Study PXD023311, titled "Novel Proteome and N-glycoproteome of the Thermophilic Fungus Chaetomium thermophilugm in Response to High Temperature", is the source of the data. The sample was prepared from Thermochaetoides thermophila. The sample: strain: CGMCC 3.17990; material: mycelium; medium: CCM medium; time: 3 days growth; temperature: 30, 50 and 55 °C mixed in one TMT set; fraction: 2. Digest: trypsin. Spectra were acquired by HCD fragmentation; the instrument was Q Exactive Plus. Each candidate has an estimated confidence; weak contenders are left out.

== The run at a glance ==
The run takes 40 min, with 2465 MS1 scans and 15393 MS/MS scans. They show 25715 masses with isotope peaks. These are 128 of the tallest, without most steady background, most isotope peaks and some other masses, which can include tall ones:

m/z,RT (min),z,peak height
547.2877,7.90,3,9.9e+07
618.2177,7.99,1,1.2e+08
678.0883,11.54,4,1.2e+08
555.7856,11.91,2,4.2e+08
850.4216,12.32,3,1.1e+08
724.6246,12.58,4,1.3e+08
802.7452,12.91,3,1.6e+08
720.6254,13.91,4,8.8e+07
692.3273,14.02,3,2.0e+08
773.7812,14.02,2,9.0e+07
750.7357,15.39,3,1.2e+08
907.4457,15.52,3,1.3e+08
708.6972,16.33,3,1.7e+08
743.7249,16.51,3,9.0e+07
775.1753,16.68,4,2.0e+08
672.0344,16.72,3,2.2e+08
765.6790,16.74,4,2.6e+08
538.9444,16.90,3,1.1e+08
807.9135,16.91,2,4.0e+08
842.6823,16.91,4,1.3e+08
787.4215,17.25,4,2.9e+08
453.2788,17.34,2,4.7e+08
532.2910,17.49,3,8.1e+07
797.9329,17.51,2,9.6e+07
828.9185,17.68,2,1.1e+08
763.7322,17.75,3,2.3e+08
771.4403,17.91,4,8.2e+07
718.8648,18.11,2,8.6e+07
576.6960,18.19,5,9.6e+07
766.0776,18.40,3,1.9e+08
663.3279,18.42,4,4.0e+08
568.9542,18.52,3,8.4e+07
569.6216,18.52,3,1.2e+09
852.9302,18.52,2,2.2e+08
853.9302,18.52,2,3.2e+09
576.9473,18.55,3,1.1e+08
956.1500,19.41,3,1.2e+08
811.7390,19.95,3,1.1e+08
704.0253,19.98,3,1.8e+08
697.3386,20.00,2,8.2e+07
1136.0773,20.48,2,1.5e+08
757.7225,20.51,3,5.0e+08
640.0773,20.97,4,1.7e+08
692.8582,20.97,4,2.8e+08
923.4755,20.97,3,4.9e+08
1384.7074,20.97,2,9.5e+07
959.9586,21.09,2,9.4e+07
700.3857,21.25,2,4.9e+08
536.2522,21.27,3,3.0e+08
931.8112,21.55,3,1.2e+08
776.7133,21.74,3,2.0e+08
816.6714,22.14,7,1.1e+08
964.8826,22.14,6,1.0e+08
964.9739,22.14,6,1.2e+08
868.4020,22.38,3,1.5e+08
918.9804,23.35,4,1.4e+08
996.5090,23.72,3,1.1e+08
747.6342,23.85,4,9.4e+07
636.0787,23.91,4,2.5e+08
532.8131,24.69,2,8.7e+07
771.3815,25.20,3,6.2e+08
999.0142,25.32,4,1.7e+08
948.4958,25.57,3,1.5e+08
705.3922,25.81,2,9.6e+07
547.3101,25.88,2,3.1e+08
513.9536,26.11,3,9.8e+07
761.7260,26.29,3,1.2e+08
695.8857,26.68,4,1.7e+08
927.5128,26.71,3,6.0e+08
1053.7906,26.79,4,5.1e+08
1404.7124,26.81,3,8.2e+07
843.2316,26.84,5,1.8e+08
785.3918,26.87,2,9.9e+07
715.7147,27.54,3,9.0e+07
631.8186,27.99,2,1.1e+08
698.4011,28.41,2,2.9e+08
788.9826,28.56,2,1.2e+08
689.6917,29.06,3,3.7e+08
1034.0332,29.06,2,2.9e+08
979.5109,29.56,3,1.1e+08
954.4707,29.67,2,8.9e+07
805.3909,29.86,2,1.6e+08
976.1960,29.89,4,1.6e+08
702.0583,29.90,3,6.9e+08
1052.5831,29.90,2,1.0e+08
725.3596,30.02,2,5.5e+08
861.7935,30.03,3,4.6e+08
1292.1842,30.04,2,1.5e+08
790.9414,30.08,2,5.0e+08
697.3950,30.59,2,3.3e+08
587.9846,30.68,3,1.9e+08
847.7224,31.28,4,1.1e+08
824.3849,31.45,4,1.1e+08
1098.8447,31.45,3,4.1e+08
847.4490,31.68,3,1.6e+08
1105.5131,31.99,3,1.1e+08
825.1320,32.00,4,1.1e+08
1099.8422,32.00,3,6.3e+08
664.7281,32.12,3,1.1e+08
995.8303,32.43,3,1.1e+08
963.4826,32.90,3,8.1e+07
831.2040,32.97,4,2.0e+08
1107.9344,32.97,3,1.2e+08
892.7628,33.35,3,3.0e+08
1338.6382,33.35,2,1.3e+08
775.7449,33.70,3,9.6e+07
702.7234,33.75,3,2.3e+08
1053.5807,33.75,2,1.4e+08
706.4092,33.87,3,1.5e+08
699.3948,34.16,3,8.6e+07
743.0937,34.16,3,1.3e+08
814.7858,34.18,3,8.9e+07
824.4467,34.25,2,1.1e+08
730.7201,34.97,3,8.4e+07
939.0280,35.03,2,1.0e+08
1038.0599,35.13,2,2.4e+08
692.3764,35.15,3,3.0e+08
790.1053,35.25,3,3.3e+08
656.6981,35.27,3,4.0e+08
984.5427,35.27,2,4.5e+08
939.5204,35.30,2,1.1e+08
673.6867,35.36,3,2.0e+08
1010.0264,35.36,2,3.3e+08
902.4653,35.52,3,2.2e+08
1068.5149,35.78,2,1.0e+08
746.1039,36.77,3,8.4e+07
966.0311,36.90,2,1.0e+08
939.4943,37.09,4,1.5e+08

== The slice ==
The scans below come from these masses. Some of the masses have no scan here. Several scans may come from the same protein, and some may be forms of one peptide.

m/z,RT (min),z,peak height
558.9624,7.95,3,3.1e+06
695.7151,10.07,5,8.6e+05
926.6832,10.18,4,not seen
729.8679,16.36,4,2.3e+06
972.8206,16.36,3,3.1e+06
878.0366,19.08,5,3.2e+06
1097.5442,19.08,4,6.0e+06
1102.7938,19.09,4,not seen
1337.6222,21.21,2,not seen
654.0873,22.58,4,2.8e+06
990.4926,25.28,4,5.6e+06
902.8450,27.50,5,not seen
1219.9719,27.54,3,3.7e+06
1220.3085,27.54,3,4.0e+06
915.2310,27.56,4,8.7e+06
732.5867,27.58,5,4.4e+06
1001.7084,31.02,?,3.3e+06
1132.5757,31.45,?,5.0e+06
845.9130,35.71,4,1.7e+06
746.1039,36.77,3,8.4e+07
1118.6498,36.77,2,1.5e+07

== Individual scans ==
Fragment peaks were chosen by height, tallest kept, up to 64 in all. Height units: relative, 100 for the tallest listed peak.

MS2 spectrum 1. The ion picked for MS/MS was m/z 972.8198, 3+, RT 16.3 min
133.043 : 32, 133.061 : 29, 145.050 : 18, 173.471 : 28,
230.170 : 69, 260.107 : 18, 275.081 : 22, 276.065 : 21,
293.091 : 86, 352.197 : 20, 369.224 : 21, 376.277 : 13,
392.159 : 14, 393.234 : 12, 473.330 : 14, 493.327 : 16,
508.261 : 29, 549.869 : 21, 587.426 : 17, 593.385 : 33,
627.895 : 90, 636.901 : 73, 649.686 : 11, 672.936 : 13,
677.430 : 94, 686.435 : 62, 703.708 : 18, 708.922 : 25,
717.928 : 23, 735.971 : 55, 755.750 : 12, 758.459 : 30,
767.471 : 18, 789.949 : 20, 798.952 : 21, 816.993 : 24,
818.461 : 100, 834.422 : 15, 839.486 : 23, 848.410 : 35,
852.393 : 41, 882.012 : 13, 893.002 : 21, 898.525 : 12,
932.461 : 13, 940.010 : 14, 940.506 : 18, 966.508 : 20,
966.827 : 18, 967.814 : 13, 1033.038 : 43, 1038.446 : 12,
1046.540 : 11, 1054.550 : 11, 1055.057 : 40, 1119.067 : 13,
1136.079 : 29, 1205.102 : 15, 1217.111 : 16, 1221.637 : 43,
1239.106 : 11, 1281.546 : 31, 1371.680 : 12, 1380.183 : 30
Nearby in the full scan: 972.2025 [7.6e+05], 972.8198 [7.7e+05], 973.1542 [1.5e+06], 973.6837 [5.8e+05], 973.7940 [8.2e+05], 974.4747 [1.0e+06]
Peptide candidates:
1. (tmt)-YDTAGDGEGADGK(tmt)PASQAQAQAPPR - 0.99
From: RRM domain-containing protein (CTHT_0057890, G0SCN8, Chaetomium thermophilum)
Peak assignments: 230.170: tag ion, 352.197: y3-NH3, 369.224: y3, 393.234: b1, 508.261: b2, 789.949: y13 2+, 818.461: y14 2+, 848.410: b13 2+, 852.393: b6, 932.461: b15 2+, 940.010: y17 2+, 940.506: y17 2+ isotope, 966.508: y9, 966.827: prec-H2O 3+, 1033.038: y19 2+, 1038.446: b8, 1119.067: y21 2+, 1205.102: y23 2+, 1221.637: y12, 1239.106: b21 2+, 1281.546: b11, 1371.680: b24 2+

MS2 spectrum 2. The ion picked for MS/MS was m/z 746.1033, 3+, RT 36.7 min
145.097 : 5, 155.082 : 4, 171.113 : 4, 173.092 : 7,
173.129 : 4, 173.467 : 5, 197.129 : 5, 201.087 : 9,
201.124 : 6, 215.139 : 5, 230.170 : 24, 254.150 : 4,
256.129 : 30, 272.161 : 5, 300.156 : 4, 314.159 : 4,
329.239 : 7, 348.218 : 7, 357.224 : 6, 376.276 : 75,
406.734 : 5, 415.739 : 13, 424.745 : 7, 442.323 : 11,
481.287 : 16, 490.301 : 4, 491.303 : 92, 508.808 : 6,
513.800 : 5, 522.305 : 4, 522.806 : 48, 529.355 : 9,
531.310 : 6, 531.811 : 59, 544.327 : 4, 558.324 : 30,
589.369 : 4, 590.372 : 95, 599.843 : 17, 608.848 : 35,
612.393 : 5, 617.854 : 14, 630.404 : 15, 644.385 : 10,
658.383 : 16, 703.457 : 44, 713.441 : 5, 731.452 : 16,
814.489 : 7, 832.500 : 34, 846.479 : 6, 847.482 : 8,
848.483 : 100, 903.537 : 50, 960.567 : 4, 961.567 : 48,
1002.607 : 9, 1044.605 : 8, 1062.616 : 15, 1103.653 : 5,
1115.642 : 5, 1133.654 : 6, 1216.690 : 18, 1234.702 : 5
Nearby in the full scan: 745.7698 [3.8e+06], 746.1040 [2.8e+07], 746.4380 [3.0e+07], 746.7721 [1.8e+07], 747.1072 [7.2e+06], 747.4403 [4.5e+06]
Peptide candidates:
1. (tmt)-VLSTTN(deam)LTATVAELVDK(tmt) picked at isotope +2 - 0.90
From: Heat shock protein 70-like protein (CTHT_0015230, G0S1X9, Chaetomium thermophilum)
Peak assignments: 145.097: TA-CO internal, 155.082: TA-H2O internal, 171.113: VA internal, 173.092: TA internal, 173.129: LS-CO internal, 197.129: LT-H2O internal, 201.087: AE internal, 201.124: LS internal, 215.139: LT internal, 230.170: tag ion, 254.150: ATV-H2O internal, 272.161: ATV internal, 300.156: VAE internal, 329.239: b1, 376.276: y1, 442.323: b2, 491.303: y2, 529.355: b3, 590.372: y3, 612.393: b4-H2O, 630.404: b4, 703.457: y4, 713.441: b5-H2O, 731.452: b5, 814.489: y5-H2O, 832.500: y5, 846.479: b6, 847.482: b6 isotope, 848.483: b6 2nd isotope, 903.537: y6, 1002.607: y7, 1103.653: y8

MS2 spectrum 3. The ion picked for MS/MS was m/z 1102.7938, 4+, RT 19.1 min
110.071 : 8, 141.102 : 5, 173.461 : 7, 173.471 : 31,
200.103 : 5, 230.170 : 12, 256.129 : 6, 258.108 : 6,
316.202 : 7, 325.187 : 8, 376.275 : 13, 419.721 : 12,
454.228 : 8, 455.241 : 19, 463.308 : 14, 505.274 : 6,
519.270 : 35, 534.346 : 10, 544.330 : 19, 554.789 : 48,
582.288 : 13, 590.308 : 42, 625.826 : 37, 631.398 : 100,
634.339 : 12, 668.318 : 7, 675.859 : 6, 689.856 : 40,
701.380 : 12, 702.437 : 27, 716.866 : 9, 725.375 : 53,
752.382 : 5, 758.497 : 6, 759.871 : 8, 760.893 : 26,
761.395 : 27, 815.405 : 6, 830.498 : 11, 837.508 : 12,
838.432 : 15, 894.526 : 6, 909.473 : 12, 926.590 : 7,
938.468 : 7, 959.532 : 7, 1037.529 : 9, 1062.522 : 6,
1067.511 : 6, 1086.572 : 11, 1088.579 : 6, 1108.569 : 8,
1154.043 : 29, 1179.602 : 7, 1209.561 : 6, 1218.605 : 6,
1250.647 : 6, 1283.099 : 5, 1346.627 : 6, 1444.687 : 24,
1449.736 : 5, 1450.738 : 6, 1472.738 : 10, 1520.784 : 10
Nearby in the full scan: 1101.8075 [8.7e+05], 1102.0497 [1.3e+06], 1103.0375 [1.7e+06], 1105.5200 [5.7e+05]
Peptide candidates:
1. (tmt)-QTQNHAQAAAQAAPVQEQPASVEEEAPSAEEEQAPASK(tmt) with a sodium ion in place of a proton (+21.982 Da) (unlocalised) - 0.90
From: Putative high mobility group protein (CTHT_0060550, G0SF24, Chaetomium thermophilum)
Peak assignments: 110.071: immonium H, 200.103: AQ internal, 230.170: tag ion, 256.129: PAS internal, 258.108: QE internal, 316.202: y4 2+, 325.187: PVQ internal, 376.275: y1, 419.721: b5 2+, 454.228: PVQE internal, 455.241: b6 2+, 463.308: y2, 519.270: b7 2+, 534.346: y3, 554.789: b8 2+, 582.288: PVQEQ internal, 590.308: b9 2+, 625.826: b10 2+, 631.398: y4, 689.856: b11 2+, 701.380: b4, 702.437: y5, 716.866: b12-NH3 2+, 725.375: b12 2+, 752.382: b13-NH3 2+, 760.893: b13 2+, 761.395: b13 2+ isotope, 830.498: y6, 838.432: b5, 909.473: b6, 959.532: y7, 1037.529: b7, 1088.579: y8, 1108.569: b8, 1154.043: y20 2+, 1179.602: b9, 1209.561: y21-NH3 2+, 1250.647: b10, 1346.627: y23 2+, 1444.687: y25 2+, 1449.736: b12, 1450.738: b12 isotope, 1472.738: y12, 1520.784: b13

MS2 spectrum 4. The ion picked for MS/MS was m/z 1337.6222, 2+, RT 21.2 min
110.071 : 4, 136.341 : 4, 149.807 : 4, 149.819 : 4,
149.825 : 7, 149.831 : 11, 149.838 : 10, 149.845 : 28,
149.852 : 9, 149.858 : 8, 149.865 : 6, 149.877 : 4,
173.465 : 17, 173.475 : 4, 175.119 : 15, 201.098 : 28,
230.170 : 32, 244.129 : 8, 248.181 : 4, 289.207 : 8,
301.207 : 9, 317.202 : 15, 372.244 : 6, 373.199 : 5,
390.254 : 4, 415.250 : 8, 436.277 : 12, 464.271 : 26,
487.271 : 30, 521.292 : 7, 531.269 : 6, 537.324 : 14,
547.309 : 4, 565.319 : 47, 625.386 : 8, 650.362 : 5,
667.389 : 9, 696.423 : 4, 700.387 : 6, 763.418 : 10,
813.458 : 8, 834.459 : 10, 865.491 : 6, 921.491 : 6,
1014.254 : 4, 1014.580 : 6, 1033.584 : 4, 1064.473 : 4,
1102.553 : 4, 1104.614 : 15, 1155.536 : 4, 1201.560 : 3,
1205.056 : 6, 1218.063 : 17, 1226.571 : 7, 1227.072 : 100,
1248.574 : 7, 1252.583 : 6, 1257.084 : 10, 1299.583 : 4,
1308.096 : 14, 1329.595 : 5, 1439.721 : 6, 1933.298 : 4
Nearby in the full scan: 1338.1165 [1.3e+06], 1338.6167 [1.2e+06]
Peptide candidates:
1. (tmt)-AAN(deam)GSGSSSN(deam)GNGYDAPAPTPPGLQR - 0.70
2. (tmt)-AAN(deam)GSGSSSNGN(deam)GYDAPAPTPPGLQR - 0.15
From: Post-SET domain-containing protein (CTHT_0005460, G0RY53, Chaetomium thermophilum)
Peak assignments under the best match: 175.119: y1, 230.170: tag ion, 301.207: b1, 372.244: b2, 487.271: b3, 650.362: y6-NH3, 667.389: y6, 865.491: y8, 1033.584: y10, 1064.473: b10, 1104.614: y11, 1439.721: y14

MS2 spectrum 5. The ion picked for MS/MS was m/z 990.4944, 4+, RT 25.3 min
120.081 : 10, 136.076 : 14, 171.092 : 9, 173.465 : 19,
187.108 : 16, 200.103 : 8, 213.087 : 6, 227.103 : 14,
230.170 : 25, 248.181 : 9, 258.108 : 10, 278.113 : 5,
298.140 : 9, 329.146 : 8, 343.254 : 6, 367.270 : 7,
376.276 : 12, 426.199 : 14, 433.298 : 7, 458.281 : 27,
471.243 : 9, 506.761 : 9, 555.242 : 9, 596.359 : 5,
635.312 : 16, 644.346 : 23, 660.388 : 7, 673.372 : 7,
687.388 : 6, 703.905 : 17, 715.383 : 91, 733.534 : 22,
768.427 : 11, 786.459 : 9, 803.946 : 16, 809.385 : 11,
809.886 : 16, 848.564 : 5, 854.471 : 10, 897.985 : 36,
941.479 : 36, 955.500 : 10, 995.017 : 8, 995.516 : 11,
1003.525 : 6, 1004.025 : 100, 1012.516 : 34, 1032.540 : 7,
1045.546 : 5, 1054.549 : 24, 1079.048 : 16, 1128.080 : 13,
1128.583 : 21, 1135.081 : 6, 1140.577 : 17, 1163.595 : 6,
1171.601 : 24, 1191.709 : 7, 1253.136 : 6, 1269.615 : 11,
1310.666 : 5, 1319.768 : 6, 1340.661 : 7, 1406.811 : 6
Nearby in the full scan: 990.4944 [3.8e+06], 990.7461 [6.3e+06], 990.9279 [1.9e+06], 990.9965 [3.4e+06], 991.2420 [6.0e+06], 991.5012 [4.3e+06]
Peptide candidates:
1. (tmt)-LN(deam)GEAPEAQEANYSFTPDSTAESGASQQDK(tmt)K(tmt) - 0.99
From: Threo-3-hydroxyaspartate ammonia-lyase-like protein (CTHT_0051690, G0SDG4, Chaetomium thermophilum)
Peak assignments: 120.081: immonium F, 136.076: immonium Y, 200.103: AQ internal, 213.087: PD internal, 227.103: PE internal, 230.170: tag ion, 258.108: QE internal, 278.113: NY internal, 298.140: EAP internal, 329.146: EAQ internal, 343.254: b1, 367.270: y2 2+, 376.276: y1, 426.199: PEAQ internal, 458.281: b2, 555.242: PEAQE internal, 596.359: y6 2+, 644.346: b4, 660.388: y8 2+, 687.388: a5, 703.905: y9 2+, 715.383: b5, 733.534: y2, 768.427: y10 2+, 803.946: y11 2+, 848.564: y3, 854.471: y12 2+, 897.985: y13 2+, 941.479: b7, 955.500: y14 2+, 995.017: y15-H2O 2+, 995.516: y15-NH3 2+, 1004.025: y15 2+, 1012.516: b8, 1045.546: y16-H2O 2+, 1054.549: y16 2+, 1128.080: y17 2+, 1128.583: y17 2+ isotope, 1140.577: b9, 1171.601: y18 2+, 1191.709: y6, 1253.136: y19 2+, 1269.615: b10, 1319.768: y8, 1340.661: b11, 1406.811: y9

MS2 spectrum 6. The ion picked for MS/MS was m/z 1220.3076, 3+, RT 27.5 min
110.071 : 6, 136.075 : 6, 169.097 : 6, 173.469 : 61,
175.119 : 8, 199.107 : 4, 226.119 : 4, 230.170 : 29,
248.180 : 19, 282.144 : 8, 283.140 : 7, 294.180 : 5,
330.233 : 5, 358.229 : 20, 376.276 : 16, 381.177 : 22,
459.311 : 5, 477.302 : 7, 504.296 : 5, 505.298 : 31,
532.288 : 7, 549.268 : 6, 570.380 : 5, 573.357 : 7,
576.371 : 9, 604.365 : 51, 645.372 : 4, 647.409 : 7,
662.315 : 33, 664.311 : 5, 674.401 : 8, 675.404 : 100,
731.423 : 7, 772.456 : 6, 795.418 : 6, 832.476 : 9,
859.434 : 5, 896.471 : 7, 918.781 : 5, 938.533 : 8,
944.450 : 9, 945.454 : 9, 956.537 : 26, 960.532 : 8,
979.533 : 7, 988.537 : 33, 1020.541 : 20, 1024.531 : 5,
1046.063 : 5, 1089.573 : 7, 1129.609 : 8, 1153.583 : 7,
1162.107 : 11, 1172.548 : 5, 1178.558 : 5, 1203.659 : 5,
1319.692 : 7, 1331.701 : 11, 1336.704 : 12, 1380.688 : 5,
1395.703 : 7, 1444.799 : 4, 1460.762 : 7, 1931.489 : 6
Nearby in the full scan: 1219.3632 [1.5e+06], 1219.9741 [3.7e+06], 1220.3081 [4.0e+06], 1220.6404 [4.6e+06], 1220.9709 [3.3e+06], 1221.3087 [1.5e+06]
Peptide candidates:
1. (tmt)-QFVAPPSPPADPANPPVTHIEIEQTGTGGM(ox)K(tmt) picked at isotope +1 - 0.85
2. (tmt)-QFVAPPSPPADPAN(deam)PPVTHIEIEQTGTGGM(ox)K(tmt) - 0.15
From: Lipocalin-like domain-containing protein (CTHT_0053430, G0SDY3, Chaetomium thermophilum)
Peak assignments under the best match: 110.071: immonium H, 169.097: AP internal, 230.170: tag ion, 282.144: PPS internal, 283.140: PAN internal, 294.180: PPV internal, 330.233: a1, 358.229: b1, 376.276: y1, 381.177: PPAD internal, 459.311: y2-CH4SO, 477.302: a2, 505.298: b2, 532.288: PPVTH internal, 549.268: PPADPA internal, 573.357: y4-CH4SO, 576.371: a3, 604.365: b3, 645.372: PPVTHI internal, 647.409: a4, 674.401: y5-CH4SO, 675.404: b4, 731.423: y6-CH4SO, 772.456: b5, 795.418: y6, 832.476: y7-CH4SO, 896.471: y7, 938.533: b7-H2O, 956.537: b7, 960.532: y8-CH4SO, 988.537: y17-CH4SO 2+, 1020.541: y17 2+, 1024.531: y8, 1089.573: y9-CH4SO, 1153.583: y9, 1203.659: b10-H2O, 1319.692: b11-NH3, 1331.701: y11-CH4SO, 1336.704: b11, 1395.703: y11, 1460.762: b26 2+

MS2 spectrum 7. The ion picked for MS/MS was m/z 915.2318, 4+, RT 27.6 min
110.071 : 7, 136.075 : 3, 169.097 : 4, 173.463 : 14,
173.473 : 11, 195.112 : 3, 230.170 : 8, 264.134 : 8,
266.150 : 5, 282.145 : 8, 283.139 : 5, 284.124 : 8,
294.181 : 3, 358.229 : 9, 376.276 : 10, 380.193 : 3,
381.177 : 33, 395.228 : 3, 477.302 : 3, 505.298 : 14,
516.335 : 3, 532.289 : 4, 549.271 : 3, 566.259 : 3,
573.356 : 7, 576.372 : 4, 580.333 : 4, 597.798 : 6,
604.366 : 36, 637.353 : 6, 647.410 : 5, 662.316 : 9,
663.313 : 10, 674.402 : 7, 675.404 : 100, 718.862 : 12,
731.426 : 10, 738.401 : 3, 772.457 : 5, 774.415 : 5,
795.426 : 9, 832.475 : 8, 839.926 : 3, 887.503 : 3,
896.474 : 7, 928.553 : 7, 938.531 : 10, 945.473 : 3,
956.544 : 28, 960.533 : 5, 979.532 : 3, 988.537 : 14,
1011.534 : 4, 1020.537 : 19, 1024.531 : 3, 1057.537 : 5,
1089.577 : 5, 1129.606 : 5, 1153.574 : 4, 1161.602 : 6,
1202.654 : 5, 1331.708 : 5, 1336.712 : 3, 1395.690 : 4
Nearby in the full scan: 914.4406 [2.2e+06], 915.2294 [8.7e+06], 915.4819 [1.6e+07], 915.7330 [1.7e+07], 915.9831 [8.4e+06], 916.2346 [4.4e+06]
Peptide candidates:
1. (tmt)-QFVAPPSPPADPANPPVTHIEIEQTGTGGM(ox)K(tmt) - 0.99
From: Lipocalin-like domain-containing protein (CTHT_0053430, G0SDY3, Chaetomium thermophilum)
Peak assignments: 110.071: immonium H, 169.097: AP internal, 195.112: PP internal, 230.170: tag ion, 264.134: PPS-H2O internal, 266.150: APP internal, 282.145: PPS internal, 283.139: PAN internal, 284.124: PAD internal, 294.181: PPV internal, 358.229: b1, 376.276: y1, 380.193: HIE internal, 381.177: PPAD internal, 395.228: PPVT internal, 477.302: a2, 505.298: b2, 516.335: y3-CH4SO, 532.289: PPVTH internal, 549.271: PPADPA internal, 566.259: PADPAN internal, 573.356: y4-CH4SO, 576.372: a3, 580.333: y3, 604.366: b3, 637.353: y4, 647.410: a4, 674.402: y5-CH4SO, 675.404: b4, 731.426: y6-CH4SO, 738.401: y5, 772.457: b5, 795.426: y6, 832.475: y7-CH4SO, 896.474: y7, 928.553: a7, 938.531: b7-H2O, 956.544: b7, 960.533: y8-CH4SO, 988.537: y17-CH4SO 2+, 1011.534: y17-H2O 2+, 1020.537: y17 2+, 1024.531: y8, 1089.577: y9-CH4SO, 1129.606: y20-CH4SO 2+, 1153.574: y9, 1161.602: y20 2+, 1202.654: y10-CH4SO, 1331.708: y11-CH4SO, 1336.712: b11, 1395.690: y11

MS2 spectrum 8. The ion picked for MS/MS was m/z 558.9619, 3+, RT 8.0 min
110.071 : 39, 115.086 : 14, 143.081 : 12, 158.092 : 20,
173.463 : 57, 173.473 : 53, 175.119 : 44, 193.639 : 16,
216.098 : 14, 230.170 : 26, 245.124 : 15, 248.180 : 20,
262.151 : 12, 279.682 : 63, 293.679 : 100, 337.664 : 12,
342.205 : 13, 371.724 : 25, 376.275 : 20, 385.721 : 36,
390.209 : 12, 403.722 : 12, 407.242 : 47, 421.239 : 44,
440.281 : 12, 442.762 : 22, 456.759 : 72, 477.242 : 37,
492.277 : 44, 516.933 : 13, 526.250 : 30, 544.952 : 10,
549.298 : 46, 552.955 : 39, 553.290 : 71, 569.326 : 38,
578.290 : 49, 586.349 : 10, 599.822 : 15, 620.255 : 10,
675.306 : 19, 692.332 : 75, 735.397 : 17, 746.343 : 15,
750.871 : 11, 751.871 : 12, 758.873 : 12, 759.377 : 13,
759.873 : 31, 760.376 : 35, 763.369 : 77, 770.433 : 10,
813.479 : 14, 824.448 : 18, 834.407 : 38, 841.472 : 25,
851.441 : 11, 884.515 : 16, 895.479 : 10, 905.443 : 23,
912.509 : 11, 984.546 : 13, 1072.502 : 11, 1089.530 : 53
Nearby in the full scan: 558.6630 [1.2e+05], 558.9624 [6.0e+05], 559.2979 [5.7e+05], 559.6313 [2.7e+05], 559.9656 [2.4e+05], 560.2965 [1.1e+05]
Peptide candidates:
1. (tmt)-RAEPSAAANTSQSR - 0.99
From: Uncharacterized protein (CTHT_0060050, G0SEX6, Chaetomium thermophilum)
Peak assignments: 115.086: AA-CO internal, 143.081: AA internal, 158.092: y1-NH3, 175.119: y1, 193.639: b1 2+, 216.098: NT internal, 230.170: tag ion, 245.124: y2-NH3, 262.151: y2, 293.679: b3 2+, 337.664: y6-H2O 2+, 342.205: b4 2+, 385.721: b5 2+, 390.209: y3, 421.239: b6 2+, 440.281: b2-NH3, 456.759: b7 2+, 477.242: y4, 492.277: b8 2+, 549.298: b9 2+, 552.955: prec-H2O 3+, 553.290: prec-NH3 3+, 569.326: b3-NH3, 578.290: y5, 586.349: b3, 599.822: b10 2+, 675.306: y6-NH3, 692.332: y6, 746.343: y7-NH3, 763.369: y7, 770.433: b5, 813.479: a6, 824.448: b6-NH3, 834.407: y8, 841.472: b6, 884.515: a7, 895.479: b7-NH3, 905.443: y9, 912.509: b7, 1072.502: y11-NH3, 1089.530: y11

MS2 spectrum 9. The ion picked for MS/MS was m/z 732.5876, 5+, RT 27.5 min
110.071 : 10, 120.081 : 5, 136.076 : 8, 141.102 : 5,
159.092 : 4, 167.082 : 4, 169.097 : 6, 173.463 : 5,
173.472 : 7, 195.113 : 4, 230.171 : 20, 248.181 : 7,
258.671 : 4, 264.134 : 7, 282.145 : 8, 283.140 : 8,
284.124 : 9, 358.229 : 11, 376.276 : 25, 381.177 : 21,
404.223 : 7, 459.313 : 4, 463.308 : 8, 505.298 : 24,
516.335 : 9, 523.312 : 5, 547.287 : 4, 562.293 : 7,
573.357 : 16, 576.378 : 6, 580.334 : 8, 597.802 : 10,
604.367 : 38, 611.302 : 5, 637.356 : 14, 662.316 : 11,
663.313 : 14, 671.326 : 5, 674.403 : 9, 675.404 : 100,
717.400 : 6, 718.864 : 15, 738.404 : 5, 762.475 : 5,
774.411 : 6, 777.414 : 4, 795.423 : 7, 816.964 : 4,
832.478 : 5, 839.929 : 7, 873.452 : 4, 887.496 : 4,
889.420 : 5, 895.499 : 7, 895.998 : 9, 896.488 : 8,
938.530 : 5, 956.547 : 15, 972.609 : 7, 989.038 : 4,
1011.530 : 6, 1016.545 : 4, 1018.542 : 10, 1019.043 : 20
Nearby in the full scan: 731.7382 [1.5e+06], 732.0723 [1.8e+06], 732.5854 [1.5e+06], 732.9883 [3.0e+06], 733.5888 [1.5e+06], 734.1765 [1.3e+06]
Peptide candidates:
1. (tmt)-QFVAPPSPPADPANPPVTHIEIEQTGTGGM(ox)K(tmt) picked at isotope +1 - 0.85
2. none of these - 0.15
From: Lipocalin-like domain-containing protein (CTHT_0053430, G0SDY3, Chaetomium thermophilum)
Peak assignments: 110.071: immonium H, 120.081: immonium F, 141.102: AP-CO internal, 169.097: AP internal, 195.113: PP internal, 230.171: tag ion, 264.134: PPS-H2O internal, 282.145: PPS internal, 283.140: PAN internal, 284.124: PAD internal, 358.229: b1, 376.276: y1, 381.177: PPAD internal, 459.313: y2-CH4SO, 505.298: b2, 516.335: y3-CH4SO, 523.312: y2, 547.287: PPSPPA internal, 573.357: y4-CH4SO, 576.378: a3, 580.334: y3, 604.367: b3, 637.356: y4, 674.403: y5-CH4SO, 675.404: b4, 738.404: y5, 777.414: y6-H2O, 795.423: y6, 832.478: y7-CH4SO, 938.530: b7-H2O, 956.547: b7, 1011.530: y17-H2O 2+

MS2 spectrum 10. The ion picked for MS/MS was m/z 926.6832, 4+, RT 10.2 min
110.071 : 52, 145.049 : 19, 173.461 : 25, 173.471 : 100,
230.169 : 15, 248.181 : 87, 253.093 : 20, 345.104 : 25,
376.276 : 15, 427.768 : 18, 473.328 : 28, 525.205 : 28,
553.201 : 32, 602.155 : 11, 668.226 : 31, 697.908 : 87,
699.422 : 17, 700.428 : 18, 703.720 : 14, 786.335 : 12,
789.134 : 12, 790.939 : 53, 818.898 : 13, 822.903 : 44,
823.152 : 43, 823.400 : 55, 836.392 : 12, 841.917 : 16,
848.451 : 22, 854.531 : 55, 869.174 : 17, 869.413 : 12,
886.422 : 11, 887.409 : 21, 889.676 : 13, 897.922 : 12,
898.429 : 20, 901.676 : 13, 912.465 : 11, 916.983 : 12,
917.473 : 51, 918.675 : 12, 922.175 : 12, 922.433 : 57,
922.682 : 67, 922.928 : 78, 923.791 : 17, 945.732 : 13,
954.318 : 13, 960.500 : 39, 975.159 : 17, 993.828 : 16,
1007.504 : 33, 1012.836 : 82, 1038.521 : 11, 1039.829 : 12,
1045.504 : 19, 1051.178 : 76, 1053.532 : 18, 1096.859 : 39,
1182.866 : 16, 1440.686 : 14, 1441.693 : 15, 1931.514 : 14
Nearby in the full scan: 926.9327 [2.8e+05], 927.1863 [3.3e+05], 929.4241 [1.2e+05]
Peptide candidates:
1. (tmt)-DDNAHDGGGDSSNQGQSHDADQQQRPPQGVK(tmt) - 0.90
From: RRM domain-containing protein (CTHT_0013150, G0S1C9, Chaetomium thermophilum)
Peak assignments: 110.071: immonium H, 230.169: tag ion, 376.276: y1, 427.768: y6 2+, 697.908: y10 2+, 790.939: y12 2+, 848.451: y13 2+, 854.531: y6, 898.429: y23 3+, 916.983: y14 2+, 922.175: prec-H2O 4+, 922.433: prec-NH3 4+, 922.682: prec-NH3 4+ isotope, 922.928: prec-NH3 4+ 2nd isotope, 960.500: y15 2+

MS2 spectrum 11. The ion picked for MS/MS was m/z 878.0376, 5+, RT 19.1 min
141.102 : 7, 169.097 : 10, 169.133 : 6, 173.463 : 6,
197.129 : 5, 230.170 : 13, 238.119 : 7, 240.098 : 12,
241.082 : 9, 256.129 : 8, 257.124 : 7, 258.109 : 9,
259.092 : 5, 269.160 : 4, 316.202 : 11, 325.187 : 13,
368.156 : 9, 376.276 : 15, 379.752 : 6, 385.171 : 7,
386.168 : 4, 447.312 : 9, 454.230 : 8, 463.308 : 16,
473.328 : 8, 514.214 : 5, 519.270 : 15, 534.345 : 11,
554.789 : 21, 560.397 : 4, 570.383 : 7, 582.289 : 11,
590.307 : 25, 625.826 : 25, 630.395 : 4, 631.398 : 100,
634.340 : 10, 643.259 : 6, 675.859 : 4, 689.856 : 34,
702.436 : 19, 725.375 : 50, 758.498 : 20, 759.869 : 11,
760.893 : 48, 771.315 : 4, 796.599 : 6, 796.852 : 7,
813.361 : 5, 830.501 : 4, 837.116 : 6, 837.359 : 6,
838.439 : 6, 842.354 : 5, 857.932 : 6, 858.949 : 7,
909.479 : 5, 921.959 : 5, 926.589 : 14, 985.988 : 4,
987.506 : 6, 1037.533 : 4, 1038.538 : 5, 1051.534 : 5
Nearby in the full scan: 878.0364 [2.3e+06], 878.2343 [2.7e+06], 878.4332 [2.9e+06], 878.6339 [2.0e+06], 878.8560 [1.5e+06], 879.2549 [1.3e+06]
Relative to scan 3, this peptide measures about 21.99 Da lighter. Shared peaks include that scan's b13 2+, y1, y2, y3, y4, y4 2+, y5 and y6.
Peptide candidates:
1. (tmt)-QTQNHAQAAAQAAPVQEQPASVEEEAPSAEEEQAPASK(tmt) - 0.90
From: Putative high mobility group protein (CTHT_0060550, G0SF24, Chaetomium thermophilum)
Peak assignments: 141.102: AP-CO internal, 169.097: AP internal, 169.133: PV-CO internal, 197.129: PV internal, 230.170: tag ion, 238.119: PAS-H2O internal, 240.098: QE-H2O internal, 241.082: EE-H2O internal, 256.129: PAS internal, 258.109: QE internal, 259.092: EE internal, 316.202: y4 2+, 325.187: PVQ internal, 368.156: QEQ-H2O internal, 376.276: y1, 385.171: EAPS internal, 386.168: QEQ internal, 454.230: PVQE internal, 463.308: y2, 514.214: PSAEE internal, 519.270: b7 2+, 534.345: y3, 554.789: b8 2+, 582.289: PVQEQ internal, 590.307: b9 2+, 625.826: b10 2+, 631.398: y4, 643.259: PSAEEE internal, 689.856: b11 2+, 702.436: y5, 725.375: b12 2+, 760.893: b13 2+, 830.501: y6, 838.439: b5, 858.949: b15 2+, 909.479: b6, 987.506: b17 2+, 1037.533: b7, 1038.538: b7 isotope, 1051.534: b18 2+

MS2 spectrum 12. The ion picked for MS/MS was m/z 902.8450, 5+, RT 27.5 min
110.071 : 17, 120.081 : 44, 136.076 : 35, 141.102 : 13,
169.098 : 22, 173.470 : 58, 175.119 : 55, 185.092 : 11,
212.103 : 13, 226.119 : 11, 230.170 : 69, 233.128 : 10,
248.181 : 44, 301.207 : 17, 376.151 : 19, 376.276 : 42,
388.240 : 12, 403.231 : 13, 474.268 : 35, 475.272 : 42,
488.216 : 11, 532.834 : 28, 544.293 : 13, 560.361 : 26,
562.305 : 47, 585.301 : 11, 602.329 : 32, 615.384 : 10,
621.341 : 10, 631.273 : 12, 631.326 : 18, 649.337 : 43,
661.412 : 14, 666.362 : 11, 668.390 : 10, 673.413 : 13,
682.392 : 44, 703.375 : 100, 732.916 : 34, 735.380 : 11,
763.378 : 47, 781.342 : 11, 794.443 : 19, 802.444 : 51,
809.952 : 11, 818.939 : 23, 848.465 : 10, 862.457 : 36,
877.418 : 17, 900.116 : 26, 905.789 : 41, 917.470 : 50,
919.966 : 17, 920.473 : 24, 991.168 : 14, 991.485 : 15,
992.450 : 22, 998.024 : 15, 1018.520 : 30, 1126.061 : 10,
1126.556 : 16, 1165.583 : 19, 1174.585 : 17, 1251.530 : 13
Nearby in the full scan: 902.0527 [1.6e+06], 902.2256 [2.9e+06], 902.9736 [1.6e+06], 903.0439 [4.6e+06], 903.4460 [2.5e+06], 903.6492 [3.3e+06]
Peptide candidates:
1. (tmt)-ASSSSNNDSGDTPSDHK(tmt)K(tmt)PDPSAPYDFTDVTQALDR - 0.99
From: Ribosome recycling factor domain-containing protein (CTHT_0057350, G0SCI5, Chaetomium thermophilum)
Peak assignments: 110.071: immonium H, 120.081: immonium F, 136.076: immonium Y, 141.102: AP-CO internal, 169.098: AP internal, 175.119: y1, 185.092: PS internal, 230.170: tag ion, 301.207: b1, 376.151: PYD internal, 388.240: b2, 403.231: y3, 474.268: y4, 475.272: b3, 544.293: b4-H2O, 562.305: b4, 585.301: y5-NH3, 602.329: y5, 621.341: a5, 631.273: PSAPYD internal, 631.326: b5-H2O, 649.337: b5, 703.375: y6, 735.380: a6, 763.378: b6, 794.443: PSDHK(tmt) internal, 802.444: y7, 877.418: b7, 905.789: b20 3+, 917.470: y8, 992.450: b8, 1018.520: y9, 1165.583: y10, 1174.585: y19-NH3 2+, 1251.530: b11

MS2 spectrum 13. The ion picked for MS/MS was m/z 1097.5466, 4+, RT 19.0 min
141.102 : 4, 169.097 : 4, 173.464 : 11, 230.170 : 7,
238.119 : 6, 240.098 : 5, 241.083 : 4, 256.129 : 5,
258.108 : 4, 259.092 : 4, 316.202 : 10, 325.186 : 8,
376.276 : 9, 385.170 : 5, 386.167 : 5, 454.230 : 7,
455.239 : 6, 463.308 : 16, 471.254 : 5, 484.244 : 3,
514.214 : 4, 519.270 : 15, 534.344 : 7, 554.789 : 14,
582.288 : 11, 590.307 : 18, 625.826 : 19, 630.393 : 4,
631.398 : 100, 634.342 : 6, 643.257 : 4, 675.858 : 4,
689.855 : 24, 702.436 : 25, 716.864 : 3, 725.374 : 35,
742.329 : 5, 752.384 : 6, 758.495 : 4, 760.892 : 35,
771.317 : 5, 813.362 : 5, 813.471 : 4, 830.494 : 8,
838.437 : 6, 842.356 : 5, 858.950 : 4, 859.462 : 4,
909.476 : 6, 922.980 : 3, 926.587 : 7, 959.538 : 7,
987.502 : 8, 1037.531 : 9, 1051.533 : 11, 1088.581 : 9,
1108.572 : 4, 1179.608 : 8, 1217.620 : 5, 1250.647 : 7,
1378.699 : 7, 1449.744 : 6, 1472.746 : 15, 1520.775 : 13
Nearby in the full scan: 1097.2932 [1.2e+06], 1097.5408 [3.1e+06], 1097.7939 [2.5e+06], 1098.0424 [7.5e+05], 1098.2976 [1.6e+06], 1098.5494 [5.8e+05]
Peptide candidates:
1. (tmt)-QTQNHAQAAAQAAPVQEQPASVEEEAPSAEEEQAPASK(tmt) picked at isotope +1 - 0.98
From: Putative high mobility group protein (CTHT_0060550, G0SF24, Chaetomium thermophilum)
Peak assignments: 141.102: AP-CO internal, 169.097: AP internal, 230.170: tag ion, 238.119: PAS-H2O internal, 240.098: QE-H2O internal, 241.083: EE-H2O internal, 256.129: PAS internal, 258.108: QE internal, 259.092: EE internal, 316.202: y4 2+, 325.186: PVQ internal, 376.276: y1, 385.170: EAPS internal, 386.167: QEQ internal, 454.230: PVQE internal, 455.239: b6 2+, 463.308: y2, 514.214: PSAEE internal, 519.270: b7 2+, 534.344: y3, 554.789: b8 2+, 582.288: PVQEQ internal, 590.307: b9 2+, 625.826: b10 2+, 631.398: y4, 643.257: PSAEEE internal, 689.855: b11 2+, 702.436: y5, 716.864: b12-NH3 2+, 725.374: b12 2+, 752.384: b13-NH3 2+, 760.892: b13 2+, 813.471: y6-NH3, 830.494: y6, 838.437: b5, 858.950: b15 2+, 909.476: b6, 922.980: b16 2+, 959.538: y7, 987.502: b17 2+, 1037.531: b7, 1051.533: b18 2+, 1088.581: y8, 1108.572: b8, 1179.608: b9, 1217.620: y9, 1250.647: b10, 1378.699: b11, 1449.744: b12, 1472.746: y12, 1520.775: b13

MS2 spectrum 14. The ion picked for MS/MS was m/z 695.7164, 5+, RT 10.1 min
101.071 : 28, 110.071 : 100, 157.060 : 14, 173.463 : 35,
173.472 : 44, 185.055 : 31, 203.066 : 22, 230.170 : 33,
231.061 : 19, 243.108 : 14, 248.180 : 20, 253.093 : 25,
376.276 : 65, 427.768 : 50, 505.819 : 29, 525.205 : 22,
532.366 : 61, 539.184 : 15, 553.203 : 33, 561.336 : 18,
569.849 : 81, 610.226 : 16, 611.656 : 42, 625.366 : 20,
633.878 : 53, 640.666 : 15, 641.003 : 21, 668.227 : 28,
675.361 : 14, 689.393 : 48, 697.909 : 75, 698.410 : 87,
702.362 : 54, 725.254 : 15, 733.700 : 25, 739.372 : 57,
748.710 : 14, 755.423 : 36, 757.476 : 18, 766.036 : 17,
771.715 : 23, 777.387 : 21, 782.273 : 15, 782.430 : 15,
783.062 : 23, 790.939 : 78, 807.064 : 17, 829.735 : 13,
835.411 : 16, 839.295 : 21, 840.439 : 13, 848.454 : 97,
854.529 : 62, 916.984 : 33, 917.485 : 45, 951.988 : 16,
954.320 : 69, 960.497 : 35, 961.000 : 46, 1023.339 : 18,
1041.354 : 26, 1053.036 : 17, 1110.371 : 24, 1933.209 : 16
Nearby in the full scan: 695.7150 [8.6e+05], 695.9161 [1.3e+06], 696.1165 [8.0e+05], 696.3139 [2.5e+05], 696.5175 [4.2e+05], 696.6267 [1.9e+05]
Relative to scan 10, this peptide measures about 229.16 Da lighter. Recurring here: that scan's y1, y6, y6 2+, y10 2+, y12 2+, y13 2+, y14 2+ and y15 2+.
Peptide candidates:
1. DDNAHDGGGDSSNQGQSHDADQQQRPPQGVK(tmt) - 0.99
From: RRM domain-containing protein (CTHT_0013150, G0S1C9, Chaetomium thermophilum)
Peak assignments: 101.071: immonium Q, 110.071: immonium H, 203.066: a2, 230.170: tag ion, 231.061: b2, 243.108: NQ internal, 253.093: HD internal, 376.276: y1, 427.768: y6 2+, 505.819: y7 2+, 525.205: a5, 532.366: y3, 553.203: b5, 561.336: y8-NH3 2+, 569.849: y8 2+, 611.656: y14 3+, 625.366: y9-NH3 2+, 633.878: y9 2+, 640.666: y15 3+, 641.003: y15 3+ isotope, 668.227: b6, 689.393: y10-NH3 2+, 697.909: y10 2+, 698.410: y10 2+ isotope, 702.362: y17 3+, 725.254: b7, 755.423: y11 2+, 757.476: y5, 782.273: b8, 782.430: y12-NH3 2+, 783.062: y19 3+, 790.939: y12 2+, 839.295: b9, 848.454: y13 2+, 854.529: y6, 916.984: y14 2+, 917.485: y14 2+ isotope, 951.988: y15-NH3 2+, 954.320: b10, 960.497: y15 2+, 961.000: y15 2+ isotope, 1023.339: b11-H2O, 1041.354: b11, 1053.036: y17 2+, 1110.371: b12-H2O

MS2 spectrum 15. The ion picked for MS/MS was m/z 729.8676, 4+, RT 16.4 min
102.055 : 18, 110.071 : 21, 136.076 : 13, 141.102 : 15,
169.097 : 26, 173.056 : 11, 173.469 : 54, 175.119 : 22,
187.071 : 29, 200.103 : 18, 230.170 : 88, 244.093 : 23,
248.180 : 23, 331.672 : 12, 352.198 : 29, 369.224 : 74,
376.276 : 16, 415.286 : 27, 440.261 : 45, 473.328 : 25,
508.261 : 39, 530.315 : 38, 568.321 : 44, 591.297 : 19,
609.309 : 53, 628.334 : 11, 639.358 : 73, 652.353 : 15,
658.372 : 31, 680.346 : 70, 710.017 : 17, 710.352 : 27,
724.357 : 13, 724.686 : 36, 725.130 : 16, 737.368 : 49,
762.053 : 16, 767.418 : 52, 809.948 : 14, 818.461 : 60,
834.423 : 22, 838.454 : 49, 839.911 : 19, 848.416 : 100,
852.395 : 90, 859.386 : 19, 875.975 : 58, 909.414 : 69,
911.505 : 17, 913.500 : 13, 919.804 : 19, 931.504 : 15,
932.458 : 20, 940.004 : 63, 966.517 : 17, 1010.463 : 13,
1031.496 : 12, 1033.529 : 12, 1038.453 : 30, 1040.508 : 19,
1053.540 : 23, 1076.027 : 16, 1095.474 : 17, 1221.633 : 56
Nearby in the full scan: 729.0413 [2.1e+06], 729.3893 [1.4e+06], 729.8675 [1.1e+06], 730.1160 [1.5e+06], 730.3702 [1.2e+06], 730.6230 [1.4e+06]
Same neutral mass as scan 1, at another charge and at about the same time. Recurring here: that scan's b8, b13 2+, b15 2+, y3, y9, y12, y14 2+ and y17 2+.
Peptide candidates:
1. (tmt)-YDTAGDGEGADGK(tmt)PASQAQAQAPPR - 0.99
From: RRM domain-containing protein (CTHT_0057890, G0SCN8, Chaetomium thermophilum)
Peak assignments: 102.055: immonium E, 136.076: immonium Y, 141.102: PA-CO internal, 169.097: PA internal, 173.056: GD internal, 175.119: y1, 187.071: GE internal, 200.103: QA internal, 230.170: tag ion, 244.093: AGD internal, 352.198: y3-NH3, 369.224: y3, 415.286: GK(tmt) internal, 440.261: y4, 508.261: b2, 530.315: DGK(tmt) internal, 568.321: y5, 591.297: b3-H2O, 609.309: b3, 639.358: y6, 652.353: a4, 680.346: b4, 737.368: b5, 767.418: y7, 809.948: y14-NH3 2+, 818.461: y14 2+, 838.454: y8, 839.911: b13-NH3 2+, 848.416: b13 2+, 852.395: b6, 875.975: y15 2+, 909.414: b7, 932.458: b15 2+, 940.004: y17 2+, 966.517: y9, 1010.463: a8, 1031.496: b17-NH3 2+, 1038.453: b8, 1053.540: y10, 1095.474: b9, 1221.633: y12

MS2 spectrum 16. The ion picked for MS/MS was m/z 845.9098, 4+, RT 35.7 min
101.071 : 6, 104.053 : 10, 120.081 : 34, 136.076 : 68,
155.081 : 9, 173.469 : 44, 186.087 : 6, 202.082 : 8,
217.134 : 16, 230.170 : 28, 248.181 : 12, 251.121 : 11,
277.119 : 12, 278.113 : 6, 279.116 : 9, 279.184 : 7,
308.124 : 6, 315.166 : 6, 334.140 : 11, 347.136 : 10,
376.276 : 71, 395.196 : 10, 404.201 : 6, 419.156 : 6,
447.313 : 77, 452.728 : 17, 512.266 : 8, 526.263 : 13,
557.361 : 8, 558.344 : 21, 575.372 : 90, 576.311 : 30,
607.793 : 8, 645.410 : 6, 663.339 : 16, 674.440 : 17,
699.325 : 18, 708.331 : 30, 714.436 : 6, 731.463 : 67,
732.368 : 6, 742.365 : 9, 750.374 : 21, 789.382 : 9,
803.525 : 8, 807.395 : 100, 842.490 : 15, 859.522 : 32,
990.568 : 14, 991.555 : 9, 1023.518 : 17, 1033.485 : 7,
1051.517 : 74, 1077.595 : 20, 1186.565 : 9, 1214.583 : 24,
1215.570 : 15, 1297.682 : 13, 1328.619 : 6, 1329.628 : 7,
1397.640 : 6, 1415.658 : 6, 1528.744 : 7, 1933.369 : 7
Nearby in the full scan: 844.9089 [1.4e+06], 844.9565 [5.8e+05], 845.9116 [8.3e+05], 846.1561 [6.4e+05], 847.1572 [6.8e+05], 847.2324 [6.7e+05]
Peptide candidates: none found

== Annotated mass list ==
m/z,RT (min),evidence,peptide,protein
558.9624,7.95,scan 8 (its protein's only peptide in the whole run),(tmt)-RAEPSAAANTSQSR,Uncharacterized protein (G0SEX6) (rests on one peptide)
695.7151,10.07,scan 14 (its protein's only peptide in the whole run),DDNAHDGGGDSSNQGQSHDADQQQRPPQGVK(tmt),RRM domain-containing protein (G0S1C9) (rests on one peptide)
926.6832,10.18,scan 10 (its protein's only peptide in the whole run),(tmt)-DDNAHDGGGDSSNQGQSHDADQQQRPPQGVK(tmt),RRM domain-containing protein (G0S1C9) (rests on one peptide)
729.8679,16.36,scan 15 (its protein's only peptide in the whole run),(tmt)-YDTAGDGEGADGK(tmt)PASQAQAQAPPR,RRM domain-containing protein (G0SCN8) (rests on one peptide)
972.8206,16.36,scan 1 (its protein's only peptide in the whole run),(tmt)-YDTAGDGEGADGK(tmt)PASQAQAQAPPR,RRM domain-containing protein (G0SCN8) (rests on one peptide)
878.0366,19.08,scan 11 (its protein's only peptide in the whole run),(tmt)-QTQNHAQAAAQAAPVQEQPASVEEEAPSAEEEQAPASK(tmt),Putative high mobility group protein (G0SF24) (rests on one peptide)
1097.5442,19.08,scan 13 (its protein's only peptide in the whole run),(tmt)-QTQNHAQAAAQAAPVQEQPASVEEEAPSAEEEQAPASK(tmt) picked at isotope +1,Putative high mobility group protein (G0SF24) (rests on one peptide)
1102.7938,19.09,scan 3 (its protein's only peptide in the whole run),(tmt)-QTQNHAQAAAQAAPVQEQPASVEEEAPSAEEEQAPASK(tmt) with a sodium ion in place of a proton (+21.982 Da) (unlocalised),Putative high mobility group protein (G0SF24) (rests on one peptide)
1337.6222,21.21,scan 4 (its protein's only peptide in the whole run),(tmt)-AAN(deam)GSGSSSN(deam)GNGYDAPAPTPPGLQR (site uncertain),Post-SET domain-containing protein (G0RY53) (rests on one peptide)
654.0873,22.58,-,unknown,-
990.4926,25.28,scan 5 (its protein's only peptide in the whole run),(tmt)-LN(deam)GEAPEAQEANYSFTPDSTAESGASQQDK(tmt)K(tmt),Threo-3-hydroxyaspartate ammonia-lyase-like protein (G0SDG4) (rests on one peptide)
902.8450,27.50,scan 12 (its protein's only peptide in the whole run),(tmt)-ASSSSNNDSGDTPSDHK(tmt)K(tmt)PDPSAPYDFTDVTQALDR,Ribosome recycling factor domain-containing protein (G0SCI5) (rests on one peptide)
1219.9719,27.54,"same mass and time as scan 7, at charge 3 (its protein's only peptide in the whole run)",(tmt)-QFVAPPSPPADPANPPVTHIEIEQTGTGGM(ox)K(tmt),Lipocalin-like domain-containing protein (G0SDY3) (rests on one peptide)
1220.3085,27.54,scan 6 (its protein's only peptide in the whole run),(tmt)-QFVAPPSPPADPANPPVTHIEIEQTGTGGM(ox)K(tmt) picked at isotope +1,Lipocalin-like domain-containing protein (G0SDY3) (rests on one peptide)
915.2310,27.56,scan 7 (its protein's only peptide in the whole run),(tmt)-QFVAPPSPPADPANPPVTHIEIEQTGTGGM(ox)K(tmt),Lipocalin-like domain-containing protein (G0SDY3) (rests on one peptide)
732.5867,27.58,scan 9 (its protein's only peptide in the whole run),(tmt)-QFVAPPSPPADPANPPVTHIEIEQTGTGGM(ox)K(tmt) picked at isotope +1,Lipocalin-like domain-containing protein (G0SDY3) (rests on one peptide)
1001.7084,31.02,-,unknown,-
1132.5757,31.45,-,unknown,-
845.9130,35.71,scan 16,unknown,-
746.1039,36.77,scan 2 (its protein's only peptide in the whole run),(tmt)-VLSTTN(deam)LTATVAELVDK(tmt) picked at isotope +2,Heat shock protein 70-like protein (G0S1X9) (rests on one peptide)
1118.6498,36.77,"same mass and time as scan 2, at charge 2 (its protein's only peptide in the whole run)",(tmt)-VLSTTN(deam)LTATVAELVDK(tmt) picked at isotope +2,Heat shock protein 70-like protein (G0S1X9) (rests on one peptide)